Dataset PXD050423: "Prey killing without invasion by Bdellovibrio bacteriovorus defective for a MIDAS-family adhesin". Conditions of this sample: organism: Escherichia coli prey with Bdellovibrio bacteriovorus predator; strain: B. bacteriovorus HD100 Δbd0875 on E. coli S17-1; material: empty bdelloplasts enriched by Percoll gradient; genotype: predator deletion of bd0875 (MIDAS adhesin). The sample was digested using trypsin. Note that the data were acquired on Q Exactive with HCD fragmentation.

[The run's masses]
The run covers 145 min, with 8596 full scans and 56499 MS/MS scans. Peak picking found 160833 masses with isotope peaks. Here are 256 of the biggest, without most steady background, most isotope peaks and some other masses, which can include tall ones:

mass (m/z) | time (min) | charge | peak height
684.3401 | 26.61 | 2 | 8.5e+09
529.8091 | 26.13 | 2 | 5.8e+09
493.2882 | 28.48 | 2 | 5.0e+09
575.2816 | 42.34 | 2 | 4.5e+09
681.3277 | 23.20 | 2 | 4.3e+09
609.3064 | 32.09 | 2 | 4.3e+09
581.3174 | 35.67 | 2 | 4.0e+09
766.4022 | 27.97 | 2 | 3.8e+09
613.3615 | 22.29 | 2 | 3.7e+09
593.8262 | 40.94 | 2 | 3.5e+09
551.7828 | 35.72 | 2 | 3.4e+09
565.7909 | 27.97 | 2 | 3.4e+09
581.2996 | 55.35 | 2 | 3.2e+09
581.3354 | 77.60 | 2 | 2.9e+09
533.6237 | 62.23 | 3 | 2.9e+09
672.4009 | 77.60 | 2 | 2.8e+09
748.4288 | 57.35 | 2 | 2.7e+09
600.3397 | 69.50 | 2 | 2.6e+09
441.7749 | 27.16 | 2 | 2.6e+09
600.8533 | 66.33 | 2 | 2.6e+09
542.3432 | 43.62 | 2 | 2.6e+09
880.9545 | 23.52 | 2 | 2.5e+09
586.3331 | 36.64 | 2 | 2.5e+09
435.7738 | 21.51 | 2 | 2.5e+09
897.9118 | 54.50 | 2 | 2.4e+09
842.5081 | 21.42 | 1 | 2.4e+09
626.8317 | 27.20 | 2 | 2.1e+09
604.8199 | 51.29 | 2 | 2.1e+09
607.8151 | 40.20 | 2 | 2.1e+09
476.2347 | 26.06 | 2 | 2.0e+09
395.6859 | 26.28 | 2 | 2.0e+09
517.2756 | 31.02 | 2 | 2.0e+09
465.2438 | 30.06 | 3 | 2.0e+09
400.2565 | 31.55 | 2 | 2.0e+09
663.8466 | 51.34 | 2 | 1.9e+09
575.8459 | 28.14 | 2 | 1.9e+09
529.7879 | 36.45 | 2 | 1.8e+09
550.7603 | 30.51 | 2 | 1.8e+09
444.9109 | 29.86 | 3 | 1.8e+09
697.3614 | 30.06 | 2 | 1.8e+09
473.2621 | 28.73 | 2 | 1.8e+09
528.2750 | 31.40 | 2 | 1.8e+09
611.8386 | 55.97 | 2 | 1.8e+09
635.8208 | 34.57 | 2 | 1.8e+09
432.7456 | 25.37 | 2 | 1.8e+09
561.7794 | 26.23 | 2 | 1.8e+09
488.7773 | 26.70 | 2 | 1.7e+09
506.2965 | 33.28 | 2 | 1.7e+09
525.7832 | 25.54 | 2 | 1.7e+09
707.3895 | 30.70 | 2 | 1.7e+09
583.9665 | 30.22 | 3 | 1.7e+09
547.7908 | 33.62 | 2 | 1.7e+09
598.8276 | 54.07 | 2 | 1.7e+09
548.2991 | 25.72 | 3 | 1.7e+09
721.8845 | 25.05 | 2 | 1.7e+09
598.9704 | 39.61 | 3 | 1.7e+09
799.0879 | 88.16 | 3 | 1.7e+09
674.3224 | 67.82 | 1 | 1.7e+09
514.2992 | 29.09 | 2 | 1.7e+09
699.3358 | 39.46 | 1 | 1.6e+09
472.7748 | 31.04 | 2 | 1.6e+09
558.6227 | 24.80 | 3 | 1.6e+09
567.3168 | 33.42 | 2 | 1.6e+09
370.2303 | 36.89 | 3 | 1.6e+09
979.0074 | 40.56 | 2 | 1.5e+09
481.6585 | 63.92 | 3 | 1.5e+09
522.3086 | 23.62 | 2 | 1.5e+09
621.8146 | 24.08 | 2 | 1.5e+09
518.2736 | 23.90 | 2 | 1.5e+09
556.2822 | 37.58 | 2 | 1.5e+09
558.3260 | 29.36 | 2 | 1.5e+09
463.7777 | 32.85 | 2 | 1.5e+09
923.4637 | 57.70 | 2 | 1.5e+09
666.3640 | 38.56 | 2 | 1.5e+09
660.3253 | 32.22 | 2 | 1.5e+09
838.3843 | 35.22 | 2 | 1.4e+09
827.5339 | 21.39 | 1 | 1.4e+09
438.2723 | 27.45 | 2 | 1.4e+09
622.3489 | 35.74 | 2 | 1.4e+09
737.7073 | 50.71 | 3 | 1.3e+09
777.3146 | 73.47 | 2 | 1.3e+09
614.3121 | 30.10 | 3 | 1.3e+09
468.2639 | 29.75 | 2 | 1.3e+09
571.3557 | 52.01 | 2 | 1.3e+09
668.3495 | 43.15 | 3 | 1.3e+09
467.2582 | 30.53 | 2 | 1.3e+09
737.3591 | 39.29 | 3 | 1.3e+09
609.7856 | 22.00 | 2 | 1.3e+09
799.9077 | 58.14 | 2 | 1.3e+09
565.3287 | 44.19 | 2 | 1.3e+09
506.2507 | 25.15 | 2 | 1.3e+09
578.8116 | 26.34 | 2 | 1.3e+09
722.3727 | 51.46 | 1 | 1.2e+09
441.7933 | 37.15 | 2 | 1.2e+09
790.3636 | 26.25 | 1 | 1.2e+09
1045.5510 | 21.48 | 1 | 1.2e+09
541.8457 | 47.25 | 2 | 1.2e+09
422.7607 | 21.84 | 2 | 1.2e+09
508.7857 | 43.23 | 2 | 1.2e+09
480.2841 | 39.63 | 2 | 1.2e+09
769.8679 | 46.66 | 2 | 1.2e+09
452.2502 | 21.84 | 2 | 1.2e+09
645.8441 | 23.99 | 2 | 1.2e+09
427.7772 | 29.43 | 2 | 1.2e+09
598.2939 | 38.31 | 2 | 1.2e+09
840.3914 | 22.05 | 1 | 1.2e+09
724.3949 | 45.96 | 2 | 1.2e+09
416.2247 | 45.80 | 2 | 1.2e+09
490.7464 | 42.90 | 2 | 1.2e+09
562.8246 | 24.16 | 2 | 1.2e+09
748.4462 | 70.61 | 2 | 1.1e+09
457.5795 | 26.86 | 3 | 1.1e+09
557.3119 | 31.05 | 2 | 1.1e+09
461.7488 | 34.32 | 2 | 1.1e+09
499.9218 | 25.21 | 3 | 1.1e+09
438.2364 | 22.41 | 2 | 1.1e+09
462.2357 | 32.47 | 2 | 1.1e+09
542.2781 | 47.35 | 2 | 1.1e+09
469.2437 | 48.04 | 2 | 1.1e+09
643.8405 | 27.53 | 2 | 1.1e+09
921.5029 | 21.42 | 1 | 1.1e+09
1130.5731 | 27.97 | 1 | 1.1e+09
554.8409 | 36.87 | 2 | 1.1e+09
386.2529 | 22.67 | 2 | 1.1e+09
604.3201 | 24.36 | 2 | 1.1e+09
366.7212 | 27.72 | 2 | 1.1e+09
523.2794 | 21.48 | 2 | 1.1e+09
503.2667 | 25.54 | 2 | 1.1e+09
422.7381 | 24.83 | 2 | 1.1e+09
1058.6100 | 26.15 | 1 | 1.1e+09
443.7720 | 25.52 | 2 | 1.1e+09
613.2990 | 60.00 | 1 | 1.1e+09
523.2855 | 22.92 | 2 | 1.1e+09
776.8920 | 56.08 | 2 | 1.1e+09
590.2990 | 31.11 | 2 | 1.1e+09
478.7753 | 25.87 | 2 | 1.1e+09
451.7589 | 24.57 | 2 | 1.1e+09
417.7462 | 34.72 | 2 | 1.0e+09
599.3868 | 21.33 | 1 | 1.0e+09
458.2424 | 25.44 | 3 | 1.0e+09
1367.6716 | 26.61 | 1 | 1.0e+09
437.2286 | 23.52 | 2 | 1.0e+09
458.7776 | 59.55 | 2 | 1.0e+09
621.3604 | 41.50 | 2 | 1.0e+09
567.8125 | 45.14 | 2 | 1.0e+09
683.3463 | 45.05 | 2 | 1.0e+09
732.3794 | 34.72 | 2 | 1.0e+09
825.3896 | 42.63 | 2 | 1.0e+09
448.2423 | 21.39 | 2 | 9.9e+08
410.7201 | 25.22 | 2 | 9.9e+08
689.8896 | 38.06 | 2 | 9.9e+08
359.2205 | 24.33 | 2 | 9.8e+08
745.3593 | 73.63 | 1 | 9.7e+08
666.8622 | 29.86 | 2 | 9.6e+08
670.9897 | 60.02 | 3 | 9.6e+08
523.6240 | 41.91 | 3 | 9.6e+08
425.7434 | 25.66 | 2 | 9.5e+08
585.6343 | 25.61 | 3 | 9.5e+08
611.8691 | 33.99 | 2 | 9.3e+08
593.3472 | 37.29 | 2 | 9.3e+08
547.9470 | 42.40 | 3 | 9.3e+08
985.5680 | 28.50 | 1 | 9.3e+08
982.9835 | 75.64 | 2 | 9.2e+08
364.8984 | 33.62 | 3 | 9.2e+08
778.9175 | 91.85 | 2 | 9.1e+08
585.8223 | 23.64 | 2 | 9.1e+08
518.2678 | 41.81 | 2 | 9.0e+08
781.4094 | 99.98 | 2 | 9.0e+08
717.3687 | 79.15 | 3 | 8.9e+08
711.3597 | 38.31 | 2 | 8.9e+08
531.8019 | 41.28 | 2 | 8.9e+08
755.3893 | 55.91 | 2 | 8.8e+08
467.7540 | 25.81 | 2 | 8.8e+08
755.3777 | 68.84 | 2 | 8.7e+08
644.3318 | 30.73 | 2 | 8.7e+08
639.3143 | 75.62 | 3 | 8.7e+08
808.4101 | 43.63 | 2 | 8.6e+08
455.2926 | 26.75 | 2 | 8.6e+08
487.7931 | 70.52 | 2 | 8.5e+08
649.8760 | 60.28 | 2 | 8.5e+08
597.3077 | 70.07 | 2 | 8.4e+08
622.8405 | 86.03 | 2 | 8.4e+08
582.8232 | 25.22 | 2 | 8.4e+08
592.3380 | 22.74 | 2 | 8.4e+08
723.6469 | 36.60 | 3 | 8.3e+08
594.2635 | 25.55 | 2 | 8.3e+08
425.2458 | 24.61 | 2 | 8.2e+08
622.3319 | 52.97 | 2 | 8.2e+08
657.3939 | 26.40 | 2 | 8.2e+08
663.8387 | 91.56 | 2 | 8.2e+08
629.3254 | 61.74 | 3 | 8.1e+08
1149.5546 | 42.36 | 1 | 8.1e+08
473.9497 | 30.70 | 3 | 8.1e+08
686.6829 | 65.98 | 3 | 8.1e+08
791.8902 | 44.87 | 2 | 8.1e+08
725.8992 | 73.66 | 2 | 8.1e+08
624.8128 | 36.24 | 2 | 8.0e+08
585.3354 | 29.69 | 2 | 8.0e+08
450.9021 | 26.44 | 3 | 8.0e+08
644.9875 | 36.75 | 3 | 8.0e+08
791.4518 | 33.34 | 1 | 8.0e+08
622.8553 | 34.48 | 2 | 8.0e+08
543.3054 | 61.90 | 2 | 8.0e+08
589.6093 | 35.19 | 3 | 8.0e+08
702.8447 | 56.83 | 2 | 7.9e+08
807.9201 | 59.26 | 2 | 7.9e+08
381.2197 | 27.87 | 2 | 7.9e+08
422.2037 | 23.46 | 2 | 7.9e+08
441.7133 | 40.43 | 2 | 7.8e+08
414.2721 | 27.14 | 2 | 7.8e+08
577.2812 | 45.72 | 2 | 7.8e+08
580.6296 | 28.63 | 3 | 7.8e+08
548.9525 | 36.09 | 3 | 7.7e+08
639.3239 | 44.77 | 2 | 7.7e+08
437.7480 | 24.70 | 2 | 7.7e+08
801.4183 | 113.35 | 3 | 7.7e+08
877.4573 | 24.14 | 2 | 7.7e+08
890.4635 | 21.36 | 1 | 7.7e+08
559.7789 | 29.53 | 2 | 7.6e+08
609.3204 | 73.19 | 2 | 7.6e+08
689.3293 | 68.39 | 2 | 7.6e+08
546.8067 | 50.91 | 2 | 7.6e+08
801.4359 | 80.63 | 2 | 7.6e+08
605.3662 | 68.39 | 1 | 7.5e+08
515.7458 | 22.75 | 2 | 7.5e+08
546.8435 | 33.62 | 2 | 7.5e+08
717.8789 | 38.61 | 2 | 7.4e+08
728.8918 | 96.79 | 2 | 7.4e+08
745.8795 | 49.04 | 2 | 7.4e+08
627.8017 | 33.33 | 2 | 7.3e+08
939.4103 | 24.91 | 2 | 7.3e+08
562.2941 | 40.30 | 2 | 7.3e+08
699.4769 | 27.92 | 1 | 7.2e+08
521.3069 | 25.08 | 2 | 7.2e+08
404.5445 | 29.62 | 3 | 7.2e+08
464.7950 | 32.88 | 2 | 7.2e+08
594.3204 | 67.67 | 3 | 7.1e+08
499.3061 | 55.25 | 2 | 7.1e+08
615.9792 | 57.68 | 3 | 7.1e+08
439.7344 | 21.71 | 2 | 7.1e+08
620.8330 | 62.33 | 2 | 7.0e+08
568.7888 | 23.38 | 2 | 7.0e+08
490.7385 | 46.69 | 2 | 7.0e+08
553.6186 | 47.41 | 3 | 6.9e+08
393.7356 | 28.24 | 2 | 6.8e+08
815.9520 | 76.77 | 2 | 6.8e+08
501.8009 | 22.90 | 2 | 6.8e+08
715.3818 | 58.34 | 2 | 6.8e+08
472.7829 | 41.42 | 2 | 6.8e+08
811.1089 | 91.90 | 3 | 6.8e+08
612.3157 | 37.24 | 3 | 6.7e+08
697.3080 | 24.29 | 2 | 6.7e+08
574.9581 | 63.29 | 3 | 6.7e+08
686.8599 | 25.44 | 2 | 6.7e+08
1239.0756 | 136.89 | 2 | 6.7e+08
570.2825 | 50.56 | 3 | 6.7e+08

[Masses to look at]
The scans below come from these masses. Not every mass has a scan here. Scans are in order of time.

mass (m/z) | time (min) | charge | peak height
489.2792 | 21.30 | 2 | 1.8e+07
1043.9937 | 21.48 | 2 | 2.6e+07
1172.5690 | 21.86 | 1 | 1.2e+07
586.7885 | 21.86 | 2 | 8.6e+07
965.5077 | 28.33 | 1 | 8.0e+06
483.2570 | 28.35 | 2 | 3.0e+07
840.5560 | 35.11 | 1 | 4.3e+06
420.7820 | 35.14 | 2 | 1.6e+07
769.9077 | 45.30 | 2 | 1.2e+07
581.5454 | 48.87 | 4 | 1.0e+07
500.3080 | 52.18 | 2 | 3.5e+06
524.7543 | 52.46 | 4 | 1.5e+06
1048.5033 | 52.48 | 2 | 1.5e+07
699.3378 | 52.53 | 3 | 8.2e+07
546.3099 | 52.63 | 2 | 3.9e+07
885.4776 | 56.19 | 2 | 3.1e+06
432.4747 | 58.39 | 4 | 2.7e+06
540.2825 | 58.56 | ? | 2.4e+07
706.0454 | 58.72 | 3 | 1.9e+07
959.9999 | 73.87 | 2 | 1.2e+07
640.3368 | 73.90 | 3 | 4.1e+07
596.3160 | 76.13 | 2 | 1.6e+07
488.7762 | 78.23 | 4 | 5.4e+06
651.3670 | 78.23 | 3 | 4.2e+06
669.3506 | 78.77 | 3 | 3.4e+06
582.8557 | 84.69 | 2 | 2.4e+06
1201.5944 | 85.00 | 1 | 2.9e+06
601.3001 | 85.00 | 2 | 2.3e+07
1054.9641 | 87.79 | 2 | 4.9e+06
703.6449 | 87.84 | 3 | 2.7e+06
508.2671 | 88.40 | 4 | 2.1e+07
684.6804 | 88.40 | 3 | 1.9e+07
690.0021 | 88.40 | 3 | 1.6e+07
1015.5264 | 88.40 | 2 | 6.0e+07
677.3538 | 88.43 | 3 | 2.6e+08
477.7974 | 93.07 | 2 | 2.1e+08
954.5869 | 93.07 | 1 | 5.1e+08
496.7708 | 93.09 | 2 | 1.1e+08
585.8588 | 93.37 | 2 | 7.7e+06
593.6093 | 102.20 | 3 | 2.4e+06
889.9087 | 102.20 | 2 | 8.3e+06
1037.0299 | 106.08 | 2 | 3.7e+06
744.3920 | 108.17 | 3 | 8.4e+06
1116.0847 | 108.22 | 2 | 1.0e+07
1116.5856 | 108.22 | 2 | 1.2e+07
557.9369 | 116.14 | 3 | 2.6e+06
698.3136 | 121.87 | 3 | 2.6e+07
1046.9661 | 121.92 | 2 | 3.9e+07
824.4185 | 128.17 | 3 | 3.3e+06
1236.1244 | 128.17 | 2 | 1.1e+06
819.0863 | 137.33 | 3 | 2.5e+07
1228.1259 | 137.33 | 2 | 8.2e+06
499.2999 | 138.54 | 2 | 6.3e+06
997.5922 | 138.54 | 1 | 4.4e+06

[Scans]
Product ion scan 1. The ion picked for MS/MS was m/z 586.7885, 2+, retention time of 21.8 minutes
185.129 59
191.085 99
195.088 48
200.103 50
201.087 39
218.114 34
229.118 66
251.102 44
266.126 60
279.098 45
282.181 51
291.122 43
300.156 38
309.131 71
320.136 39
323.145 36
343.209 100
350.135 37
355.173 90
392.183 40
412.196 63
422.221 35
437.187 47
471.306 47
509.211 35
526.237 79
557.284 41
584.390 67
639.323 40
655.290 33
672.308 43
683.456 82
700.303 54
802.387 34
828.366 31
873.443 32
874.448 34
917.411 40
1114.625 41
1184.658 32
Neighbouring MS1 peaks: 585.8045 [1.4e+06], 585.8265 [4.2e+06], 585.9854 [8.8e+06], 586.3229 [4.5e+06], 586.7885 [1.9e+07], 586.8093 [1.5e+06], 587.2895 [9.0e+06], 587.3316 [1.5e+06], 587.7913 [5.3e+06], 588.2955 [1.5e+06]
Ions assigned: 218.114: y2, 355.173: y3, 412.196: y4, 526.237: y5, 639.323: y6, 802.387: y7, 917.411: y8, 200.103: y2-H2O, 201.087: y2-NH3, 509.211: y5-NH3, 300.156: internal-AID, 309.131: internal-NGH, 323.145: internal-GHQ, 392.183: internal-IDY, 437.187: internal-NGHQ
Peptide call: AAIDYINGHQA (prob. 99%)

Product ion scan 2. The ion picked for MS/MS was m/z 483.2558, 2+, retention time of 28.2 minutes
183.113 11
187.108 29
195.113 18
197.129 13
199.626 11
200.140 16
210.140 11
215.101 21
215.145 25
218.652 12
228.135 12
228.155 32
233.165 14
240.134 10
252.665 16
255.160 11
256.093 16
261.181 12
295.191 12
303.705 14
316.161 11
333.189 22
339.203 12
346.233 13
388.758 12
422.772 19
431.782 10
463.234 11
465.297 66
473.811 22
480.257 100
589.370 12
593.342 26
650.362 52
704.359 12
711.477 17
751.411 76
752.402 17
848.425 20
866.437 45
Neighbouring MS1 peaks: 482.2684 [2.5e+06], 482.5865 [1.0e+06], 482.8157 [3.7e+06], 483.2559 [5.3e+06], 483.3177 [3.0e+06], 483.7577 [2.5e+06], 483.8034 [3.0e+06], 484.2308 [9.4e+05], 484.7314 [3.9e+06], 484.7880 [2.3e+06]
Ions assigned: 333.189: y3, 480.257: y4, 593.342: y5, 650.362: y6, 751.411: y7, 866.437: y8, 215.101: b2, 316.161: y3-NH3, 463.234: y4-NH3, 848.425: y8-H2O, 187.108: a2
Peptide call: VDTGIFTGR (prob. 99%)

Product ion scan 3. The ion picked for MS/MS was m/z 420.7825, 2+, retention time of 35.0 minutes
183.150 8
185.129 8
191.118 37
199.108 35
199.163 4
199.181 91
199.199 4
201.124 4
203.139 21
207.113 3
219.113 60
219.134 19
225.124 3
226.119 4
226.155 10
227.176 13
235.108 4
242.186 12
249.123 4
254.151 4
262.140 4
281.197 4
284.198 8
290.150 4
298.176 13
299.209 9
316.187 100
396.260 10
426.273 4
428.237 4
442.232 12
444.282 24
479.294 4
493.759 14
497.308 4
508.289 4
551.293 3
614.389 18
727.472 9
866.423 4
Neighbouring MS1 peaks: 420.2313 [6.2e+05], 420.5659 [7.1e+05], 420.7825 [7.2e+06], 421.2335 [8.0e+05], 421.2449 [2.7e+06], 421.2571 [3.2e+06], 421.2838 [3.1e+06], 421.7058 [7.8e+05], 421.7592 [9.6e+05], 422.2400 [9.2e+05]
Ions assigned: 219.134: y2, 316.187: y3, 444.282: y4, 614.389: y6, 727.472: y7, 227.176: b2, 284.198: b3, 201.124: y2-H2O, 298.176: y3-H2O, 426.273: y4-H2O, 199.181: a2, 199.108: internal-PT, 226.155: internal-KP, 242.186: internal-LK, 299.209: internal-GLK, 396.260: internal-GLKP
Peptide call: ILGLKPTV (prob. 99%)

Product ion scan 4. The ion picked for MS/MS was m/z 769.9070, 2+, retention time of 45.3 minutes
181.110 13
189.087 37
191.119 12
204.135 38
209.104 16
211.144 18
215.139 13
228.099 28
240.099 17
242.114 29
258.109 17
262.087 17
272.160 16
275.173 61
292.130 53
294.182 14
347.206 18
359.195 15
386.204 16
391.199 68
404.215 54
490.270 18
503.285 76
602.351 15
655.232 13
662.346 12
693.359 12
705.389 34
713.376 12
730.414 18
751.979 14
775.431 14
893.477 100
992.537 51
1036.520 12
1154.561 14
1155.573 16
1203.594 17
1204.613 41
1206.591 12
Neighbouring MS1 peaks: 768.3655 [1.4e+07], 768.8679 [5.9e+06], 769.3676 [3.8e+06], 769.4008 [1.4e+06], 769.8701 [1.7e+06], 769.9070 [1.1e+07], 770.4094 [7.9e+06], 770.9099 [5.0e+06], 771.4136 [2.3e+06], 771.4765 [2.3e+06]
Ions assigned: 204.135: y2, 275.173: y3, 404.215: y4, 503.285: y5, 602.351: y6, 730.414: y7, 893.477: y8, 992.537: y9, 189.087: b2, 386.204: y4-H2O, 713.376: y7-NH3, 258.109: b3-H2O, 272.160: internal-TGL, 292.130: internal-YQ, 359.195: internal-STGL, 391.199: internal-VYQ, 490.270: internal-VYQV
Peptide call: TSSTGLVYQVVEAGK (prob. 99%)

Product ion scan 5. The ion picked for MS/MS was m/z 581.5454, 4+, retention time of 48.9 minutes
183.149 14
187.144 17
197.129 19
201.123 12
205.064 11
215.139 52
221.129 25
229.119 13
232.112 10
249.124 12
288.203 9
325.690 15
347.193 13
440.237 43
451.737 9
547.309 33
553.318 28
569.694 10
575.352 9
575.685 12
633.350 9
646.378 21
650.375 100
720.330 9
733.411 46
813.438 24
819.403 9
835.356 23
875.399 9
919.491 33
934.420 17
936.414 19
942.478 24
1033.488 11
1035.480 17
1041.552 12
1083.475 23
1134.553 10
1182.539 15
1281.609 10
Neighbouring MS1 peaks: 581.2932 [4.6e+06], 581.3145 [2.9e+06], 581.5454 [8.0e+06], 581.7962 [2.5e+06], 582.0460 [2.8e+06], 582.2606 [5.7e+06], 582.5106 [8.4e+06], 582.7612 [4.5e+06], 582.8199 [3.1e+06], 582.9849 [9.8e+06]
Ions assigned: 819.403: y7, 934.420: y8, 229.119: b2, 1134.553: b10, 440.237: b12+++, 201.123: a2
Peptide call: VEAAQATERRIAADIDDSELK, carrying a sodium ion in place of a proton (+21.982 Da) at an undetermined site (prob. 30%)

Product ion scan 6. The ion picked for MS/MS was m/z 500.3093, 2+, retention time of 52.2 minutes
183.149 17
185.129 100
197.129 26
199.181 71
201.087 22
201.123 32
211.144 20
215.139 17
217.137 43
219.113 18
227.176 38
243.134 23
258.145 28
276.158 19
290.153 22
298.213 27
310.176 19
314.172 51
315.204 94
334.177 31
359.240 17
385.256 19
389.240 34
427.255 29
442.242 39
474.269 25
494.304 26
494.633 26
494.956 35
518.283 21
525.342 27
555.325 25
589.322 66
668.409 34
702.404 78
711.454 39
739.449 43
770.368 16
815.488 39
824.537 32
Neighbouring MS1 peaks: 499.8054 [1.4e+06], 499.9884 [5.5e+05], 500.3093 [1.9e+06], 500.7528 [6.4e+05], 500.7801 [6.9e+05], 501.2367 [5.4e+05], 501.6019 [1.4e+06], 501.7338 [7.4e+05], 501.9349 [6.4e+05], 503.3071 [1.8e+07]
Ions assigned: 276.158: y2, 389.240: y3, 518.283: y4, 589.322: y5, 702.404: y6, 815.488: y7, 185.129: b2, 298.213: b3, 258.145: y2-H2O, 314.172: internal-LAE, 427.255: internal-ILAE
Peptide call: ALILAELEK (prob. 99%)

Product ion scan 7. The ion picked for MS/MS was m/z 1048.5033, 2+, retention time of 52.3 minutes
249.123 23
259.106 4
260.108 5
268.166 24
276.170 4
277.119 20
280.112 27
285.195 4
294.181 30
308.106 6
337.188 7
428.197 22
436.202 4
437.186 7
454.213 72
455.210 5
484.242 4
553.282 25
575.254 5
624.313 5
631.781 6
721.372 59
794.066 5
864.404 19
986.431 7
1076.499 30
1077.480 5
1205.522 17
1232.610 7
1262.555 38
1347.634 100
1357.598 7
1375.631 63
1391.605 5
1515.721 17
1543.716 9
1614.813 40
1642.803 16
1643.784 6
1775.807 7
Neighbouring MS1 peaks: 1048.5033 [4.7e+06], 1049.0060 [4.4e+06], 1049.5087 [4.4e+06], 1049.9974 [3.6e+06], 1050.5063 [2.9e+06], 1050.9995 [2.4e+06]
Ions assigned: 294.181: y2, 454.213: y3, 553.282: y4, 624.313: y5, 721.372: y6, 1232.610: y11, 277.119: b2, 864.404: b7, 1076.499: b9, 1205.522: b10, 1262.555: b11, 631.781: b11++, 1375.631: b12, 1543.716: b14, 1642.803: b15, 276.170: y2-H2O, 436.202: y3-H2O, 437.186: y3-NH3, 259.106: b2-H2O, 1357.598: b12-H2O, 249.123: a2, 1347.634: a12, 1515.721: a14, 260.108: internal-VC(cam), 268.166: internal-GIP, 280.112: internal-C(cam)F-CO, 308.106: internal-C(cam)F, 428.197: internal-PAVC(cam)
Peptide call: EFIC(cam)TGRPDEGIPAVC(cam)FK (prob. 99%)

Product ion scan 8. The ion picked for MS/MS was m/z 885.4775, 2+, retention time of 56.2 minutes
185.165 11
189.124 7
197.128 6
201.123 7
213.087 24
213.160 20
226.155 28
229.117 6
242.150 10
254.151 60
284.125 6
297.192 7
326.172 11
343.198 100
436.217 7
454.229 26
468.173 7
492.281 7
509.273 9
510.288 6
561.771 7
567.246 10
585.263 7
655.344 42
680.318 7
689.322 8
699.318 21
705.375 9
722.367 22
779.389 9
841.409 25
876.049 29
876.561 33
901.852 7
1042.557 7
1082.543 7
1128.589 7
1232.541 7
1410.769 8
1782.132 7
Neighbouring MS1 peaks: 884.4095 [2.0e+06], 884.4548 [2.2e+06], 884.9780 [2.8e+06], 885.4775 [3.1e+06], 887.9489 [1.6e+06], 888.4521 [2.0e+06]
Ions assigned: nothing assigned
Peptide call: not identified

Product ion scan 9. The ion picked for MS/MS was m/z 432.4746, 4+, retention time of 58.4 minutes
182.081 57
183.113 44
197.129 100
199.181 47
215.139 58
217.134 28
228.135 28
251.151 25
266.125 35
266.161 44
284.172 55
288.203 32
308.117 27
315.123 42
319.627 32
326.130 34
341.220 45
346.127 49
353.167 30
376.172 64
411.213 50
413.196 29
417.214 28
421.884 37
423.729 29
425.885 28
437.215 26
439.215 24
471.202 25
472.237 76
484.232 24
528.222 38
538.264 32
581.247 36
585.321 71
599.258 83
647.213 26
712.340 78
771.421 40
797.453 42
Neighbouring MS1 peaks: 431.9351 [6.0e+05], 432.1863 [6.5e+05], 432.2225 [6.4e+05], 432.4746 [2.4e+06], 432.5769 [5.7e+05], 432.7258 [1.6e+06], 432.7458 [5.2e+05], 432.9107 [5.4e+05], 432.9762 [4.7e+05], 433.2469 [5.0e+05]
Ions assigned: 284.172: y2, 472.237: y4, 585.321: y5, 771.421: y7, 712.340: b7, 266.161: y2-H2O
Peptide call: IAGHFADPFSVLGMHK (prob. 90%)

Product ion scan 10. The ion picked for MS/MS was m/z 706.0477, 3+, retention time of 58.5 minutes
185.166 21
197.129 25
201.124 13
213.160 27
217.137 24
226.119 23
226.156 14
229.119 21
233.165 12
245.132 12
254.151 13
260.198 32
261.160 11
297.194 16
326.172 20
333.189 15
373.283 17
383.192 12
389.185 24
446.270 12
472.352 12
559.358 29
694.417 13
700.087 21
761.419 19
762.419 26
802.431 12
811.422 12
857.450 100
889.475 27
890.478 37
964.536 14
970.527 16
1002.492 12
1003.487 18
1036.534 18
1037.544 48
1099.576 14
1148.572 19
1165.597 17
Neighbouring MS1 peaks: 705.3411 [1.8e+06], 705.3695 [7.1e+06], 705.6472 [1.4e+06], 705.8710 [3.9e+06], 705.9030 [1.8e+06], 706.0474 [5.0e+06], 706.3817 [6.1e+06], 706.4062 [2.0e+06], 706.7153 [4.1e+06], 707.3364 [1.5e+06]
Ions assigned: 260.198: y2, 373.283: y3, 472.352: y4, 964.536: y8, 811.422: y14++
Peptide call: VAAGPVEAAEEKTEFDVILK (prob. 90%)

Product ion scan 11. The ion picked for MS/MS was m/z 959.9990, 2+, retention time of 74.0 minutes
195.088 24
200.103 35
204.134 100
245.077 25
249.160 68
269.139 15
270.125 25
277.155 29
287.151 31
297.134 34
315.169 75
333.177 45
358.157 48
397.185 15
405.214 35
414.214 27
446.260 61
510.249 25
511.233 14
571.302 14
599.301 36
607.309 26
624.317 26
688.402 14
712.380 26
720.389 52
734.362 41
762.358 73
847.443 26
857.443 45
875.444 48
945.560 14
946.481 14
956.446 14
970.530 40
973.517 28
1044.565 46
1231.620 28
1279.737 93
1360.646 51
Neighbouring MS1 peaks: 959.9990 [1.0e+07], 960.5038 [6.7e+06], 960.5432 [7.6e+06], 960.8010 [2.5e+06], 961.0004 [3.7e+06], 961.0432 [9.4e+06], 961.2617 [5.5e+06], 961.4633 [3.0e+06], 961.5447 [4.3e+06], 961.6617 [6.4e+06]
Ions assigned: 204.134: y2, 333.177: y3, 446.260: y4, 973.517: y9, 1044.565: y10, 277.155: b2, 405.214: b3, 762.358: b6, 875.444: b7, 946.481: b8, 1231.620: b11, 1360.646: b12, 315.169: y3-H2O, 857.443: b7-H2O, 607.309: b11-H2O++, 249.160: a2, 734.362: a6, 847.443: a7, 195.088: internal-GH, 245.077: internal-DE
Peptide call: YLQYGHIAGIDEILEGK (prob. 99%)

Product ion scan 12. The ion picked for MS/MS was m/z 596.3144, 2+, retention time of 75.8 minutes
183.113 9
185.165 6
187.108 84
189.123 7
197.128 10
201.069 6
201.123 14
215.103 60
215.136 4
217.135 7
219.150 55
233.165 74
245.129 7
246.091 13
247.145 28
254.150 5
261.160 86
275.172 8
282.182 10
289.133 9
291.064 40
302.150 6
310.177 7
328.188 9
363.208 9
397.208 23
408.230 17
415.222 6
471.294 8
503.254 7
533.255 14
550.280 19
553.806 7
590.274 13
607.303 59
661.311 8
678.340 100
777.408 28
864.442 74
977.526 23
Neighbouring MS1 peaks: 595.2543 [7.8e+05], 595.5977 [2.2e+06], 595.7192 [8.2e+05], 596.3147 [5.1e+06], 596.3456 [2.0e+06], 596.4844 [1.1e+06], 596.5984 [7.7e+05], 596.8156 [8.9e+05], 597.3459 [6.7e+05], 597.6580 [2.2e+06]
Ions assigned: 550.280: y4, 607.303: y5, 678.340: y6, 777.408: y7, 864.442: y8, 977.526: y9, 215.103: b2, 328.188: b3, 415.222: b4, 289.133: y2-NH3, 533.255: y4-NH3, 590.274: y5-NH3, 661.311: y6-NH3, 310.177: b3-H2O, 397.208: b4-H2O, 187.108: a2, 183.113: internal-LS-H2O, 201.123: internal-LS, 217.135: internal-PF-CO, 245.129: internal-PF, 302.150: internal-GPF
Peptide call: DVLSVAGPFMR (prob. 99%)

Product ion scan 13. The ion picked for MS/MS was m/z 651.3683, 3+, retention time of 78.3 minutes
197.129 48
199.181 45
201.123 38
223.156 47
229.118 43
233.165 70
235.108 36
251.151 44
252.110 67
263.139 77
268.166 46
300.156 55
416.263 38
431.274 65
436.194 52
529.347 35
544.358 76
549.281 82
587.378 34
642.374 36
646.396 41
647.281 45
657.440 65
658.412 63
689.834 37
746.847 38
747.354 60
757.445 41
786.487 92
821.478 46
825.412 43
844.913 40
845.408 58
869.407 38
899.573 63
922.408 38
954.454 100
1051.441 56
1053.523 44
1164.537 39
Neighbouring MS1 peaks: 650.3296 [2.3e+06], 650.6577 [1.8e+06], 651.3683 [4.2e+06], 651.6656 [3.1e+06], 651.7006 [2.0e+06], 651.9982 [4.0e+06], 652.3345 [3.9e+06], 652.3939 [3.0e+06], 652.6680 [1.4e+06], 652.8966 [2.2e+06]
Ions assigned: 431.274: y4, 544.358: y5, 657.440: y6, 786.487: y7, 899.573: y8, 825.412: b8, 954.454: b9, 1053.523: b10
Peptide call: LAHTTSVDEVLELLAGRK (prob. 90%)

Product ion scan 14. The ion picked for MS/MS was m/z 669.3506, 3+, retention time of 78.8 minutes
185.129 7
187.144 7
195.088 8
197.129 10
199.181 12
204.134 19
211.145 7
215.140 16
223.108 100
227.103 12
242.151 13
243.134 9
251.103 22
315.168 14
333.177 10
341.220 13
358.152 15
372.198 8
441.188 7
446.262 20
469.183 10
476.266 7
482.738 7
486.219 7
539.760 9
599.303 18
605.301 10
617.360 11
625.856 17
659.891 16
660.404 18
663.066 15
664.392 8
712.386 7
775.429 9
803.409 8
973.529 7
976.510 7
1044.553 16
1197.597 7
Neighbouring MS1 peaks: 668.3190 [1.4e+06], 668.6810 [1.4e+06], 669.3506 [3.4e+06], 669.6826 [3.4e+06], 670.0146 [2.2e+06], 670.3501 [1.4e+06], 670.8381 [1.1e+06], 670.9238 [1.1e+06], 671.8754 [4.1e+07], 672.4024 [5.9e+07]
Relative to scan 11, the neutral mass is about 87.05 Da heavier. Recurring here: scan 11's y2, y3, y4, y9 and y10.
Ions assigned: 204.134: y2, 333.177: y3, 446.262: y4, 803.409: y7, 973.529: y9, 1044.553: y10, 251.103: b2, 315.168: y3-H2O, 223.108: a2, 242.151: internal-IAG, 358.152: internal-YGH
Peptide call: SYLQYGHIAGIDEILEGK (prob. 90%)

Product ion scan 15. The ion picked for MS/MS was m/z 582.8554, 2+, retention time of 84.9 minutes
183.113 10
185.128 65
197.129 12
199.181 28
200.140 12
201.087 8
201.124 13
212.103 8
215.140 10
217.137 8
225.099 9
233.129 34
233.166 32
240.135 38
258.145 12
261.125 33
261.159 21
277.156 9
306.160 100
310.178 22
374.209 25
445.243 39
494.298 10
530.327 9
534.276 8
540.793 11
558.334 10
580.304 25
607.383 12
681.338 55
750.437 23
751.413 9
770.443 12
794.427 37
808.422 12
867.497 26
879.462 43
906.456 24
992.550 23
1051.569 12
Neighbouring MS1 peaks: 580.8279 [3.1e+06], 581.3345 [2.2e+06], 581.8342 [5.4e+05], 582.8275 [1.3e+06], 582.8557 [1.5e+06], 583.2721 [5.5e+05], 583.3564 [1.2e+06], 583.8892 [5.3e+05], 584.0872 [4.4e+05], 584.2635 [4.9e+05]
Ions assigned: 310.178: y2, 494.298: y4, 607.383: y5, 770.443: y6, 867.497: y7, 185.128: b2, 558.334: b5
Peptide call: ALLPYLALYK (prob. 99%)

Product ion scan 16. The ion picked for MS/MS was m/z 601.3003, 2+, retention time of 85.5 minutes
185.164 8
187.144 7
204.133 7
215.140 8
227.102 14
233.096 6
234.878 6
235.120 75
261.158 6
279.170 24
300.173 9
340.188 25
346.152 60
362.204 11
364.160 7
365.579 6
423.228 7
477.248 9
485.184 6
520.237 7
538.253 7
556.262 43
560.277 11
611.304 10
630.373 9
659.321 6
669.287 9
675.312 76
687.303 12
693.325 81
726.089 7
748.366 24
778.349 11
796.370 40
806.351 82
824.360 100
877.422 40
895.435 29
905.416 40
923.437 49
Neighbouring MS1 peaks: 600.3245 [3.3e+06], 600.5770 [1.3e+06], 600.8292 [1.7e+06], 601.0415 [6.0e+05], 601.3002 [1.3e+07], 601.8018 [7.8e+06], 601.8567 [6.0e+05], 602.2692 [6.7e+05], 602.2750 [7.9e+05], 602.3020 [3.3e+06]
Ions assigned: 279.170: y2, 235.120: b2, 364.160: b3, 477.248: b4, 693.325: b6, 824.360: b7, 923.437: b8, 346.152: b3-H2O, 560.277: b5-H2O, 675.312: b6-H2O, 806.351: b7-H2O, 905.416: b8-H2O, 796.370: a7, 895.435: a8, 187.144: internal-LT-CO, 215.140: internal-LT, 227.102: internal-PE, 340.188: internal-PEL, 556.262: internal-PELTD, 687.303: internal-PELTDM
Peptide call: HPELTDMVIF (prob. 99%)

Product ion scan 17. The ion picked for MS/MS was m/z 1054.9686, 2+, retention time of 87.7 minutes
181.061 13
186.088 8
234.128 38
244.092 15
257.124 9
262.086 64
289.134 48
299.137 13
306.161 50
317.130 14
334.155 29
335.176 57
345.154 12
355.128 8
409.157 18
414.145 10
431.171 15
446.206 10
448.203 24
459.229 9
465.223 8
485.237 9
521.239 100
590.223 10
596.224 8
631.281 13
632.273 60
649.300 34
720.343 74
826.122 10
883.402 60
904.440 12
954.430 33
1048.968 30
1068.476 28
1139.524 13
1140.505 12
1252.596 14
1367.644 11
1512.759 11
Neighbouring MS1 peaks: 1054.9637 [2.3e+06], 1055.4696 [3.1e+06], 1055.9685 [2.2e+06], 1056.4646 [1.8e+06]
Ions assigned: 335.176: y3, 521.239: y5, 649.300: y6, 720.343: y7, 883.402: y8, 954.430: y9, 1068.476: y10, 1139.524: y11, 1252.596: y12, 1367.644: y13, 334.155: b2, 448.203: b3, 446.206: y4-H2O, 631.281: y6-H2O, 632.273: y6-NH3, 431.171: b3-NH3, 306.161: a2, 186.088: internal-AN, 244.092: internal-GEG, 257.124: internal-ANA, 262.086: internal-NM(ox), 409.157: internal-FNM(ox)
Peptide call: WFNM(ox)FDLANAYAQGEGMK (prob. 99%)

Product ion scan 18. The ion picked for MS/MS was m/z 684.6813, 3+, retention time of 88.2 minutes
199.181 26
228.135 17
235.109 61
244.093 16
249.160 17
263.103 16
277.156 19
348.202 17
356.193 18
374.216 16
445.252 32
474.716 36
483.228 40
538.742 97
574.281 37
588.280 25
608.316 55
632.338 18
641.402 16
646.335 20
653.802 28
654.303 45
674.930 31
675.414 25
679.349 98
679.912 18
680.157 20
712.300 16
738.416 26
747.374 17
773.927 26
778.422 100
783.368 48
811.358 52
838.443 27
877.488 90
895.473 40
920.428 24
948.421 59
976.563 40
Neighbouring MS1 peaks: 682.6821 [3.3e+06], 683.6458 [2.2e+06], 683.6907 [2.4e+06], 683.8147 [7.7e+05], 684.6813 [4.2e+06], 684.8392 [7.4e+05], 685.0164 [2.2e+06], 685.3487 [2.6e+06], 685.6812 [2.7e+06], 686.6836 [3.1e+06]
Ions assigned: nothing assigned
Peptide call: unknown

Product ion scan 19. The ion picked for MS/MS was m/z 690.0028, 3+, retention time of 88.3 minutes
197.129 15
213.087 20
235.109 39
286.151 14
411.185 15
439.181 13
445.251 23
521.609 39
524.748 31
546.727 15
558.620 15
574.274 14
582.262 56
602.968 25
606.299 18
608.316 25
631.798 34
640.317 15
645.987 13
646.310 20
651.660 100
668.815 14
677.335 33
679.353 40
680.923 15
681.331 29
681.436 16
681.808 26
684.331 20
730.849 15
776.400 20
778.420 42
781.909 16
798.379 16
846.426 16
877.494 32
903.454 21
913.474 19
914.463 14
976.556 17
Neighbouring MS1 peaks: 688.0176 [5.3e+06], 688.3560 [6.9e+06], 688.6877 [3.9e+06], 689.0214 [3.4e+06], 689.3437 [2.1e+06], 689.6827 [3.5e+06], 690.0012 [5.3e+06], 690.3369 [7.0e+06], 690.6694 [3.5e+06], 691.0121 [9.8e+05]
Ions assigned: nothing assigned
Peptide call: no peptide assigned

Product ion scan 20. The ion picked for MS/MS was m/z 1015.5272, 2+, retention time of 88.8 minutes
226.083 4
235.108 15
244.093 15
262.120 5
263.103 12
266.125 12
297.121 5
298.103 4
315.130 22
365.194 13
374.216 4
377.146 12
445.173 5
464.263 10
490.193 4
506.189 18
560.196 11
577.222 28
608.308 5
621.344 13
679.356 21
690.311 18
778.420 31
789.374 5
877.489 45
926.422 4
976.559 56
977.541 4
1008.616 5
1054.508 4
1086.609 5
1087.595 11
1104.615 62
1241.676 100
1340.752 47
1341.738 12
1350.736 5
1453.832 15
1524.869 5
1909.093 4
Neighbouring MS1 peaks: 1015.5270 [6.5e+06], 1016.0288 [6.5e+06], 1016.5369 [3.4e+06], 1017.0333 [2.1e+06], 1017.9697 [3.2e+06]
Ions assigned: 374.216: y4, 608.308: y6, 679.356: y7, 778.420: y8, 877.489: y9, 976.559: y10, 1104.615: y11, 1241.676: y12, 621.344: y12++, 1340.752: y13, 1453.832: y14, 1524.869: y15, 263.103: b2, 377.146: b3, 506.189: b4, 577.222: b5, 690.311: b6, 789.374: b7, 1054.508: b9, 1087.595: y11-NH3, 560.196: b5-NH3, 235.108: a2, 226.083: internal-NE-H2O, 244.093: internal-NE, 262.120: internal-FN, 266.125: internal-HQ, 297.121: internal-NEA-H2O, 315.130: internal-NEA, 365.194: internal-VHQ, 464.263: internal-VHQV
Peptide call: DFNEALVHQVVVAYAAGAR (prob. 99%)

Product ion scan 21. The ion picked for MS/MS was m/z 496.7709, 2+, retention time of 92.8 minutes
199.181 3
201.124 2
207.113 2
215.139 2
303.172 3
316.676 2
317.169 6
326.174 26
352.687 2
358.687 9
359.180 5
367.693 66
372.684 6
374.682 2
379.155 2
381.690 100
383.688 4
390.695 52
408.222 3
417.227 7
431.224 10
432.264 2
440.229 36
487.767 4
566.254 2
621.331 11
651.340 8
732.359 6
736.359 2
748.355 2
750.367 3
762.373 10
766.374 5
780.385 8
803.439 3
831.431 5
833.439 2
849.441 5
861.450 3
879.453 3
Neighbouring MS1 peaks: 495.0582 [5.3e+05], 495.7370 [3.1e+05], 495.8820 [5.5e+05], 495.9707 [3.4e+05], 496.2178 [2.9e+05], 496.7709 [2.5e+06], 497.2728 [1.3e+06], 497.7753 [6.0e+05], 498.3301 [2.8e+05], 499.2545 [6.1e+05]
Ions assigned: 566.254: y5, 766.374: y7, 879.453: y8, 762.373: b7, 861.450: b8, 748.355: y7-H2O, 199.181: a2, 487.767: precursor-H2O++
Peptide call: IISLAPEVL, carrying a calcium ion in place of two protons (+37.947 Da) at an undetermined site (prob. 40%)

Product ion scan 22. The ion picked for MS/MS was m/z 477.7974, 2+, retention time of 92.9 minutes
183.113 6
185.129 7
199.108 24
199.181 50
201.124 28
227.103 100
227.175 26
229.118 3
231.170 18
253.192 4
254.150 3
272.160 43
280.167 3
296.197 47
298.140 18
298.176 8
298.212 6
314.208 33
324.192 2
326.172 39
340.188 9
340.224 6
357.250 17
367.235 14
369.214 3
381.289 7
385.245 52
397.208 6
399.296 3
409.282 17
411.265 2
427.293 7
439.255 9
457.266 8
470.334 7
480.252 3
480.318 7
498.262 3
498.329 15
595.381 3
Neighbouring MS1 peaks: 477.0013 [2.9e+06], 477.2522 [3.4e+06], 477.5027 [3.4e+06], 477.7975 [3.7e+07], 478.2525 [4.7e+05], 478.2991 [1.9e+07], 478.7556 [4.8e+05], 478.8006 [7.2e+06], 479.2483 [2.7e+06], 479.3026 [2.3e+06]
Ions assigned: 231.170: y2, 457.266: y4, 227.175: b2, 314.208: b3, 427.293: b4, 498.329: b5, 595.381: b6, 439.255: y4-H2O, 296.197: b3-H2O, 409.282: b4-H2O, 480.318: b5-H2O, 199.181: a2, 399.296: a4, 470.334: a5, 254.150: internal-SLA-H2O, 272.160: internal-SLA, 298.140: internal-APE, 326.172: internal-PEV, 369.214: internal-SLAP, 385.245: internal-ISLA, 397.208: internal-APEV
Peptide call: IISLAPEVL (prob. 99%)

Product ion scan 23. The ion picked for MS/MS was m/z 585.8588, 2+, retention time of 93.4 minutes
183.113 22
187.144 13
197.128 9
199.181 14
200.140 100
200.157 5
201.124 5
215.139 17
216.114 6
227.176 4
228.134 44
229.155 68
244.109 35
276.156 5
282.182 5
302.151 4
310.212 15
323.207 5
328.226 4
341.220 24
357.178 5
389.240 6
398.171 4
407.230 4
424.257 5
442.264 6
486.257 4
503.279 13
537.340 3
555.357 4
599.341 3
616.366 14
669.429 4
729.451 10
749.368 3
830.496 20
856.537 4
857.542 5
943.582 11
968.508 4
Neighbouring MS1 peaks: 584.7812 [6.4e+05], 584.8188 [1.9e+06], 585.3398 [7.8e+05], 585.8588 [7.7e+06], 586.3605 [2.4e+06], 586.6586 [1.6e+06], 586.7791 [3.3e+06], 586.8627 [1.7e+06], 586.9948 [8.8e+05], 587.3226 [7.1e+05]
Ions assigned: 276.156: y2, 389.240: y3, 503.279: y4, 616.366: y5, 729.451: y6, 830.496: y7, 943.582: y8, 228.134: b2, 341.220: b3, 442.264: b4, 555.357: b5, 486.257: y4-NH3, 599.341: y5-NH3, 323.207: b3-H2O, 424.257: b4-H2O, 537.340: b5-H2O, 200.140: a2, 187.144: internal-LT-CO, 197.128: internal-LT-H2O, 199.181: internal-LL-CO, 215.139: internal-LT, 227.176: internal-LL, 310.212: internal-LLT-H2O, 328.226: internal-LLT, 357.178: internal-NLE
Peptide call: NLLTLLNLEK (prob. 99%)

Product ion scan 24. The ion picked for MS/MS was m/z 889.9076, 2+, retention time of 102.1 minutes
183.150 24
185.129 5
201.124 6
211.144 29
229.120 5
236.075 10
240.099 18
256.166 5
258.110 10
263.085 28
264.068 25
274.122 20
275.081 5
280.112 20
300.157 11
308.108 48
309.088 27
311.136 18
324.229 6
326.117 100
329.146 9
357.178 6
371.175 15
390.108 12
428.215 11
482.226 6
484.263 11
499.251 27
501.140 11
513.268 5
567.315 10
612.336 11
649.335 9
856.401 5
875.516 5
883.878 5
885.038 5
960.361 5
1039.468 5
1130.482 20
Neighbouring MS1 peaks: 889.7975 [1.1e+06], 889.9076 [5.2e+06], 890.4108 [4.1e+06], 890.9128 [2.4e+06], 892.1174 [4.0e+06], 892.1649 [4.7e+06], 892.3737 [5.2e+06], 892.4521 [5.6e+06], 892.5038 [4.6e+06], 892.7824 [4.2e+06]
Ions assigned: 326.117: y2, 649.335: y5, 300.157: b3, 428.215: b4, 499.251: b5, 612.336: b6, 856.401: b8, 1130.482: b10, 308.108: y2-H2O, 482.226: b5-NH3, 311.136: internal-EQA-H2O, 324.229: internal-PLI, 329.146: internal-EQA, 357.178: internal-VEQ, 371.175: internal-C(cam)PL, 390.108: internal-DNC(cam), 484.263: internal-C(cam)PLI
Peptide call: AVEQALEDNC(cam)PLIC(cam)F (prob. 99%)

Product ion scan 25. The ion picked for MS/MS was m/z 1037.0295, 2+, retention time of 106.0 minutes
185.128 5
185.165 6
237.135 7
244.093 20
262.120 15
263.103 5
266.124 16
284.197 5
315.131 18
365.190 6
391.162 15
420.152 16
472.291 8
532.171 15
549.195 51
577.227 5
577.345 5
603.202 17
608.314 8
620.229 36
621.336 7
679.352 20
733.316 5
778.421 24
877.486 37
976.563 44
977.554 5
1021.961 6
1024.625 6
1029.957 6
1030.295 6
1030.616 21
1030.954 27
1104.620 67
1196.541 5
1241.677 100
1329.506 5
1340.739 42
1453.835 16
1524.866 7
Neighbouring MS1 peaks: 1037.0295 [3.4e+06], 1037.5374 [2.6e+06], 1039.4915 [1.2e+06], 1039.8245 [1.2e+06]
Ions assigned: 608.314: y6, 679.352: y7, 778.421: y8, 877.486: y9, 976.563: y10, 1104.620: y11, 1241.677: y12, 621.336: y12++, 1340.739: y13, 1453.835: y14, 1524.866: y15, 420.152: b3, 549.195: b4, 620.229: b5, 733.316: b6, 532.171: b4-NH3, 603.202: b5-NH3, 185.128: internal-AL, 237.135: internal-VH, 244.093: internal-NE, 262.120: internal-FN, 266.124: internal-HQ, 284.197: internal-ALV, 315.131: internal-NEA, 391.162: internal-FNE
Peptide call: (carb)-DFNEALVHQVVVAYAAGAR (prob. 45%)

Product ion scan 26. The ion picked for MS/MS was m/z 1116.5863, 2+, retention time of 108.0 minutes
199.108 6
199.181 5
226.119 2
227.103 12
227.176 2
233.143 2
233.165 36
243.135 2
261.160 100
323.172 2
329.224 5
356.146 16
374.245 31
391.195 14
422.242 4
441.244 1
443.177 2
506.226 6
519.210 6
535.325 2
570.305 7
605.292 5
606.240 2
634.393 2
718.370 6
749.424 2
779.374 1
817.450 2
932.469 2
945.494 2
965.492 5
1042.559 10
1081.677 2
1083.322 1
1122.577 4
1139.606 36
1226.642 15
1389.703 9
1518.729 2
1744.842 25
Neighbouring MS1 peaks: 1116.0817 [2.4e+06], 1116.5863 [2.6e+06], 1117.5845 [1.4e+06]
Ions assigned: 391.195: y3, 506.226: y4, 605.292: y5, 718.370: y6, 817.450: y7, 945.494: y8, 1042.559: y9, 1139.606: y10, 570.305: y10++, 1226.642: y11, 1389.703: y12, 1518.729: y13, 1744.842: y15, 261.160: b2, 374.245: b3, 1122.577: y10-NH3, 233.165: a2, 199.108: internal-PE-CO, 199.181: internal-LI-CO, 226.119: internal-PQ, 227.103: internal-PE, 227.176: internal-LI, 323.172: internal-PPQ, 356.146: internal-PEE, 422.242: internal-PPQV, 519.210: internal-PEEY, 535.325: internal-PPQVL, 606.240: internal-PEEYS, 634.393: internal-PPQVLV
Peptide call: LFLIPEEYSPPQVLVDTDR selected as M+1 (prob. 99%)

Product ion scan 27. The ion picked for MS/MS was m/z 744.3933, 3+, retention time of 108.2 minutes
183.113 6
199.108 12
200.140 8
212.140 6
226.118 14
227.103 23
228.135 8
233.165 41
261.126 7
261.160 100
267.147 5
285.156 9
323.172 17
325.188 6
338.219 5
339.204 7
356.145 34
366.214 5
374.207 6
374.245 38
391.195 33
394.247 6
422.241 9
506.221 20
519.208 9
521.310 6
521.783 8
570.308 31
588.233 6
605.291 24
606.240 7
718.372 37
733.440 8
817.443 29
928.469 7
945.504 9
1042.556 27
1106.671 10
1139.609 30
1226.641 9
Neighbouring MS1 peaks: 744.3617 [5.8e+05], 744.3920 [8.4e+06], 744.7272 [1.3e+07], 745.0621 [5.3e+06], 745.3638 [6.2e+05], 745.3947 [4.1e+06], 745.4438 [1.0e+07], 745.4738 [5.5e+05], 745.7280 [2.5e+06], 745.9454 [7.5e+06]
Ions assigned: 391.195: y3, 506.221: y4, 605.291: y5, 718.372: y6, 817.443: y7, 945.504: y8, 1042.556: y9, 521.783: y9++, 1139.609: y10, 570.308: y10++, 1226.641: y11, 261.160: b2, 374.245: b3, 928.469: y8-NH3, 233.165: a2, 199.108: internal-PE-CO, 200.140: internal-QV-CO, 226.118: internal-PQ, 227.103: internal-PE, 228.135: internal-QV, 323.172: internal-PPQ, 325.188: internal-PQV, 356.145: internal-PEE, 422.241: internal-PPQV, 519.208: internal-PEEY, 606.240: internal-PEEYS
Peptide call: LFLIPEEYSPPQVLVDTDR (prob. 99%)

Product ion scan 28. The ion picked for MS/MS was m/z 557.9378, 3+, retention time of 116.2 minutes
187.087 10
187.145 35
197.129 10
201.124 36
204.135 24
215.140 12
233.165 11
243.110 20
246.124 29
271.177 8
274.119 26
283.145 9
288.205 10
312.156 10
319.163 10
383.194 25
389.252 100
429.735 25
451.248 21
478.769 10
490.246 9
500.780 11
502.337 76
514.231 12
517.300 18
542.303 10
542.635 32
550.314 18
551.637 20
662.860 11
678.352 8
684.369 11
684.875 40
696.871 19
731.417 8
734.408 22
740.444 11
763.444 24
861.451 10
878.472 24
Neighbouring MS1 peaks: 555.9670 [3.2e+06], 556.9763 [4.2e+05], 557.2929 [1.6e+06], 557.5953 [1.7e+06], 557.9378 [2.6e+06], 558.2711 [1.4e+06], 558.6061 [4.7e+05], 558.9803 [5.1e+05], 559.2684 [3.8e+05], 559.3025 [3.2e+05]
Ions assigned: 288.205: y2, 389.252: y3, 502.337: y4, 763.444: y6, 878.472: y7, 274.119: b2, 271.177: y2-NH3, 861.451: y7-NH3, 246.124: a2
Peptide call: SWQNFMDNFITIR (prob. 99%)

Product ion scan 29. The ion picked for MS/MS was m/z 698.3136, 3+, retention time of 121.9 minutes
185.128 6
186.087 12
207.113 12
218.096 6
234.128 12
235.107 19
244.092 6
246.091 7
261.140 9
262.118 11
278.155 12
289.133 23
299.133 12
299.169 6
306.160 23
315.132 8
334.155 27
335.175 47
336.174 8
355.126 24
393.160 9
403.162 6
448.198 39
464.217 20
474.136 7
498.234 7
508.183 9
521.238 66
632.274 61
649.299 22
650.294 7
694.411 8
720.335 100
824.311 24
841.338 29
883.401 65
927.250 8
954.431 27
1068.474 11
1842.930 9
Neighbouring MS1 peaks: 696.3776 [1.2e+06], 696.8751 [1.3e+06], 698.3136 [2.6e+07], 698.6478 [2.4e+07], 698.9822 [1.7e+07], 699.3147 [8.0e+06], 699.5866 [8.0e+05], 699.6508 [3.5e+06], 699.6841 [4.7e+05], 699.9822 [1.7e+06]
Relative to scan 17, the neutral mass is about 16.00 Da lighter. Recurring here: scan 17's b2, b3, y3, y5, y6, y7, y8 and y10.
Ions assigned: 278.155: y2, 335.175: y3, 464.217: y4, 521.238: y5, 649.299: y6, 720.335: y7, 883.401: y8, 1068.474: y10, 334.155: b2, 448.198: b3, 841.338: b6, 954.431: b7, 632.274: y6-NH3, 824.311: b6-NH3, 306.160: a2, 185.128: internal-LA, 186.087: internal-AN, 207.113: internal-AY-CO, 218.096: internal-NM-CO, 235.107: internal-AY, 244.092: internal-GEG, 246.091: internal-NM, 262.118: internal-FN, 315.132: internal-QGE, 393.160: internal-FNM, 508.183: internal-NMFD
Peptide call: WFNMFDLANAYAQGEGMK (prob. 99%)

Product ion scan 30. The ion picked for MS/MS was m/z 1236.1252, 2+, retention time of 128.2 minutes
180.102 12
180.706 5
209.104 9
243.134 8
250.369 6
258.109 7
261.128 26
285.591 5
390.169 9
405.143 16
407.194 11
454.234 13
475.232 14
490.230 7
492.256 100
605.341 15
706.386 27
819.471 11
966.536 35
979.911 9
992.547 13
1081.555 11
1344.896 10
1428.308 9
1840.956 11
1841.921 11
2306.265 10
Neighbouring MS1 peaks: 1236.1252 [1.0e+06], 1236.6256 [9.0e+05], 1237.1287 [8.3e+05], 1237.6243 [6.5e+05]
Ions assigned: 492.256: y4, 605.341: y5, 706.386: y6, 819.471: y7, 966.536: y8, 261.128: b2, 390.169: b3, 475.232: y4-NH3, 243.134: internal-EL, 258.109: internal-EQ, 405.143: internal-M(ox)EQ
Peptide call: LM(ox)EQITTSDELIDFLTLPGYR (prob. 90%)

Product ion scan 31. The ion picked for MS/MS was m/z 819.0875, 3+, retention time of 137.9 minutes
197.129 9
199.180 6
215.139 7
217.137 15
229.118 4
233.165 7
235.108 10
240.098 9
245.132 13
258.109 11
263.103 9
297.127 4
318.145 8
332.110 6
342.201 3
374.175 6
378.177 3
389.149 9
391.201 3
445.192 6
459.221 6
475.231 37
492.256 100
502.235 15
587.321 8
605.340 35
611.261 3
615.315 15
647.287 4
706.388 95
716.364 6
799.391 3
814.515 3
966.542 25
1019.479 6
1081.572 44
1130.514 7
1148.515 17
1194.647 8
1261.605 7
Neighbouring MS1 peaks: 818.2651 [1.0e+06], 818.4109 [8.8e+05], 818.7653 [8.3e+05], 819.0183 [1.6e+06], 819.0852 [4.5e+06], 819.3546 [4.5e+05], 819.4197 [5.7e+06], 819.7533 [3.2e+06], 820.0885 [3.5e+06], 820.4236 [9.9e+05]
Relative to scan 30, the neutral mass is about 16.00 Da lighter. The peaks in common include that scan's y4, y5, y6 and y8. Moved by the same mass: scan 30's b2 to 245.132, b3 to 374.175.
Ions assigned: 492.256: y4, 605.340: y5, 706.388: y6, 966.542: y8, 1081.572: y9, 1194.647: y10, 245.132: b2, 374.175: b3, 502.235: b4, 615.315: b5, 716.364: b6, 1019.479: b9, 1148.515: b10, 1261.605: b11, 378.177: y3-NH3, 475.231: y4-NH3, 1130.514: b10-H2O, 217.137: a2, 587.321: a5, 197.129: internal-IT-H2O, 215.139: internal-IT, 229.118: internal-ID, 235.108: internal-DF-CO, 240.098: internal-EQ-H2O, 258.109: internal-EQ, 263.103: internal-DF, 318.145: internal-PGY, 332.110: internal-SDE, 342.201: internal-LID, 389.149: internal-MEQ, 445.192: internal-SDEL
Peptide call: LMEQITTSDELIDFLTLPGYR (prob. 99%)

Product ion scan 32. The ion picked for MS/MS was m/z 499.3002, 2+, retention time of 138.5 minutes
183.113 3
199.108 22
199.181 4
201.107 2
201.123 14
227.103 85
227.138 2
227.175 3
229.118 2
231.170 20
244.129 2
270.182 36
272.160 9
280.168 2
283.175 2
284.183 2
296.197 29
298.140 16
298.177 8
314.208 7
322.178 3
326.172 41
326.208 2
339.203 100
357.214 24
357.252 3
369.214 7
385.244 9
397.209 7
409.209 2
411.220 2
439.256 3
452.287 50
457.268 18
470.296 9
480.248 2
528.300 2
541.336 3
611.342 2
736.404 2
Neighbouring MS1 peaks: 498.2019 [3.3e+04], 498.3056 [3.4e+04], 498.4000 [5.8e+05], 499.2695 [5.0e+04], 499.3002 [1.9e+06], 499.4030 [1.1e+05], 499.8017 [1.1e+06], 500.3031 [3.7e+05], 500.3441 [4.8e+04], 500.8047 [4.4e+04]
Against scan 22, the neutral mass is about 43.01 Da heavier. Recurring here: that scan's y2 and y4. Moved by the same mass: scan 22's b2 to 270.182, b3 to 357.214, b4 to 470.296, b5 to 541.336.
Ions assigned: 231.170: y2, 457.268: y4, 528.300: y5, 270.182: b2, 357.214: b3, 470.296: b4, 541.336: b5, 439.256: y4-H2O, 339.203: b3-H2O, 452.287: b4-H2O, 183.113: internal-IS-H2O, 199.108: internal-PE-CO, 201.123: internal-IS, 227.103: internal-PE, 229.118: internal-EV, 272.160: internal-SLA, 296.197: internal-ISL-H2O, 298.140: internal-APE, 314.208: internal-ISL, 326.172: internal-PEV, 369.214: internal-SLAP, 385.244: internal-ISLA, 397.209: internal-APEV
Peptide call: (carb)-IISLAPEVL (prob. 90%)

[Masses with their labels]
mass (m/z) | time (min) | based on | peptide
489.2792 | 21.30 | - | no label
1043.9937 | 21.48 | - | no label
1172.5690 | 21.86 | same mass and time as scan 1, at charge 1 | AAIDYINGHQA
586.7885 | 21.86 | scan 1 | AAIDYINGHQA
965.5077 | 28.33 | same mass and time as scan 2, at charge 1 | VDTGIFTGR
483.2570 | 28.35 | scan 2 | VDTGIFTGR
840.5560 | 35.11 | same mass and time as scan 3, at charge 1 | ILGLKPTV
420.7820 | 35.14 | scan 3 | ILGLKPTV
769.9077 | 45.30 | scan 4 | TSSTGLVYQVVEAGK
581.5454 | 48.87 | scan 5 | VEAAQATERRIAADIDDSELK plus a sodium ion in place of a proton (+21.982 Da), site not determined (only a guess)
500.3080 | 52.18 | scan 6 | ALILAELEK
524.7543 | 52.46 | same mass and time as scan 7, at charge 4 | EFIC(cam)TGRPDEGIPAVC(cam)FK
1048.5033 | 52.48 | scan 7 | EFIC(cam)TGRPDEGIPAVC(cam)FK
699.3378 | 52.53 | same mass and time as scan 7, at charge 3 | EFIC(cam)TGRPDEGIPAVC(cam)FK
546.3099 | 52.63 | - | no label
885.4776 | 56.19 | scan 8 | no label
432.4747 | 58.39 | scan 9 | IAGHFADPFSVLGMHK
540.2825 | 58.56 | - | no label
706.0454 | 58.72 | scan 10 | VAAGPVEAAEEKTEFDVILK
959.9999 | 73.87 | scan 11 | YLQYGHIAGIDEILEGK
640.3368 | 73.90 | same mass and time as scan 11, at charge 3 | YLQYGHIAGIDEILEGK
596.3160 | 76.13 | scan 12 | DVLSVAGPFMR
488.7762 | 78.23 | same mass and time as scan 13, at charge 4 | LAHTTSVDEVLELLAGRK
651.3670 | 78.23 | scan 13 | LAHTTSVDEVLELLAGRK
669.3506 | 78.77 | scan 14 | SYLQYGHIAGIDEILEGK
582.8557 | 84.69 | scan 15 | ALLPYLALYK
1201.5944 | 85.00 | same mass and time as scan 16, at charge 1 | HPELTDMVIF
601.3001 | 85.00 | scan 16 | HPELTDMVIF
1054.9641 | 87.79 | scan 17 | WFNM(ox)FDLANAYAQGEGMK
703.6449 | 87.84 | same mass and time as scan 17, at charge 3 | WFNM(ox)FDLANAYAQGEGMK
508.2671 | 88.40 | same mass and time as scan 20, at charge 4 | DFNEALVHQVVVAYAAGAR
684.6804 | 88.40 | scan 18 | no label
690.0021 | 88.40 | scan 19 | no label
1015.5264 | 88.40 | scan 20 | DFNEALVHQVVVAYAAGAR
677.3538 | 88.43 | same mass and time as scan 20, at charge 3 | DFNEALVHQVVVAYAAGAR
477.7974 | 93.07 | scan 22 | IISLAPEVL
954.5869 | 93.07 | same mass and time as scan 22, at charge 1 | IISLAPEVL
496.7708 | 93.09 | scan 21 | IISLAPEVL and a calcium ion in place of two protons (+37.947 Da), position not fixed by the fragments (only a guess)
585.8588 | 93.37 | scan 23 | NLLTLLNLEK
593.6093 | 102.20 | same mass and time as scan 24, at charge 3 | AVEQALEDNC(cam)PLIC(cam)F
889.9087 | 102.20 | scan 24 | AVEQALEDNC(cam)PLIC(cam)F
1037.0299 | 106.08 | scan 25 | (carb)-DFNEALVHQVVVAYAAGAR (only a guess)
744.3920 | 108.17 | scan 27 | LFLIPEEYSPPQVLVDTDR
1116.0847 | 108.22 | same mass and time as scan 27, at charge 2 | LFLIPEEYSPPQVLVDTDR
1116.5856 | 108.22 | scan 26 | LFLIPEEYSPPQVLVDTDR selected as M+1
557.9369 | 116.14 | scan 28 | SWQNFMDNFITIR
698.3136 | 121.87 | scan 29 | WFNMFDLANAYAQGEGMK
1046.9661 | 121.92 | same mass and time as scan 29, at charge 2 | WFNMFDLANAYAQGEGMK
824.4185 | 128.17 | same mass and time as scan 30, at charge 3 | LM(ox)EQITTSDELIDFLTLPGYR
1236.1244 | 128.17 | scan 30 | LM(ox)EQITTSDELIDFLTLPGYR
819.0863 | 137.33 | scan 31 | LMEQITTSDELIDFLTLPGYR
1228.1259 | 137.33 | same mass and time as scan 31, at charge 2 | LMEQITTSDELIDFLTLPGYR
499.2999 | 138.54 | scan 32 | (carb)-IISLAPEVL
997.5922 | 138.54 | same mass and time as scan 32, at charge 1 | (carb)-IISLAPEVL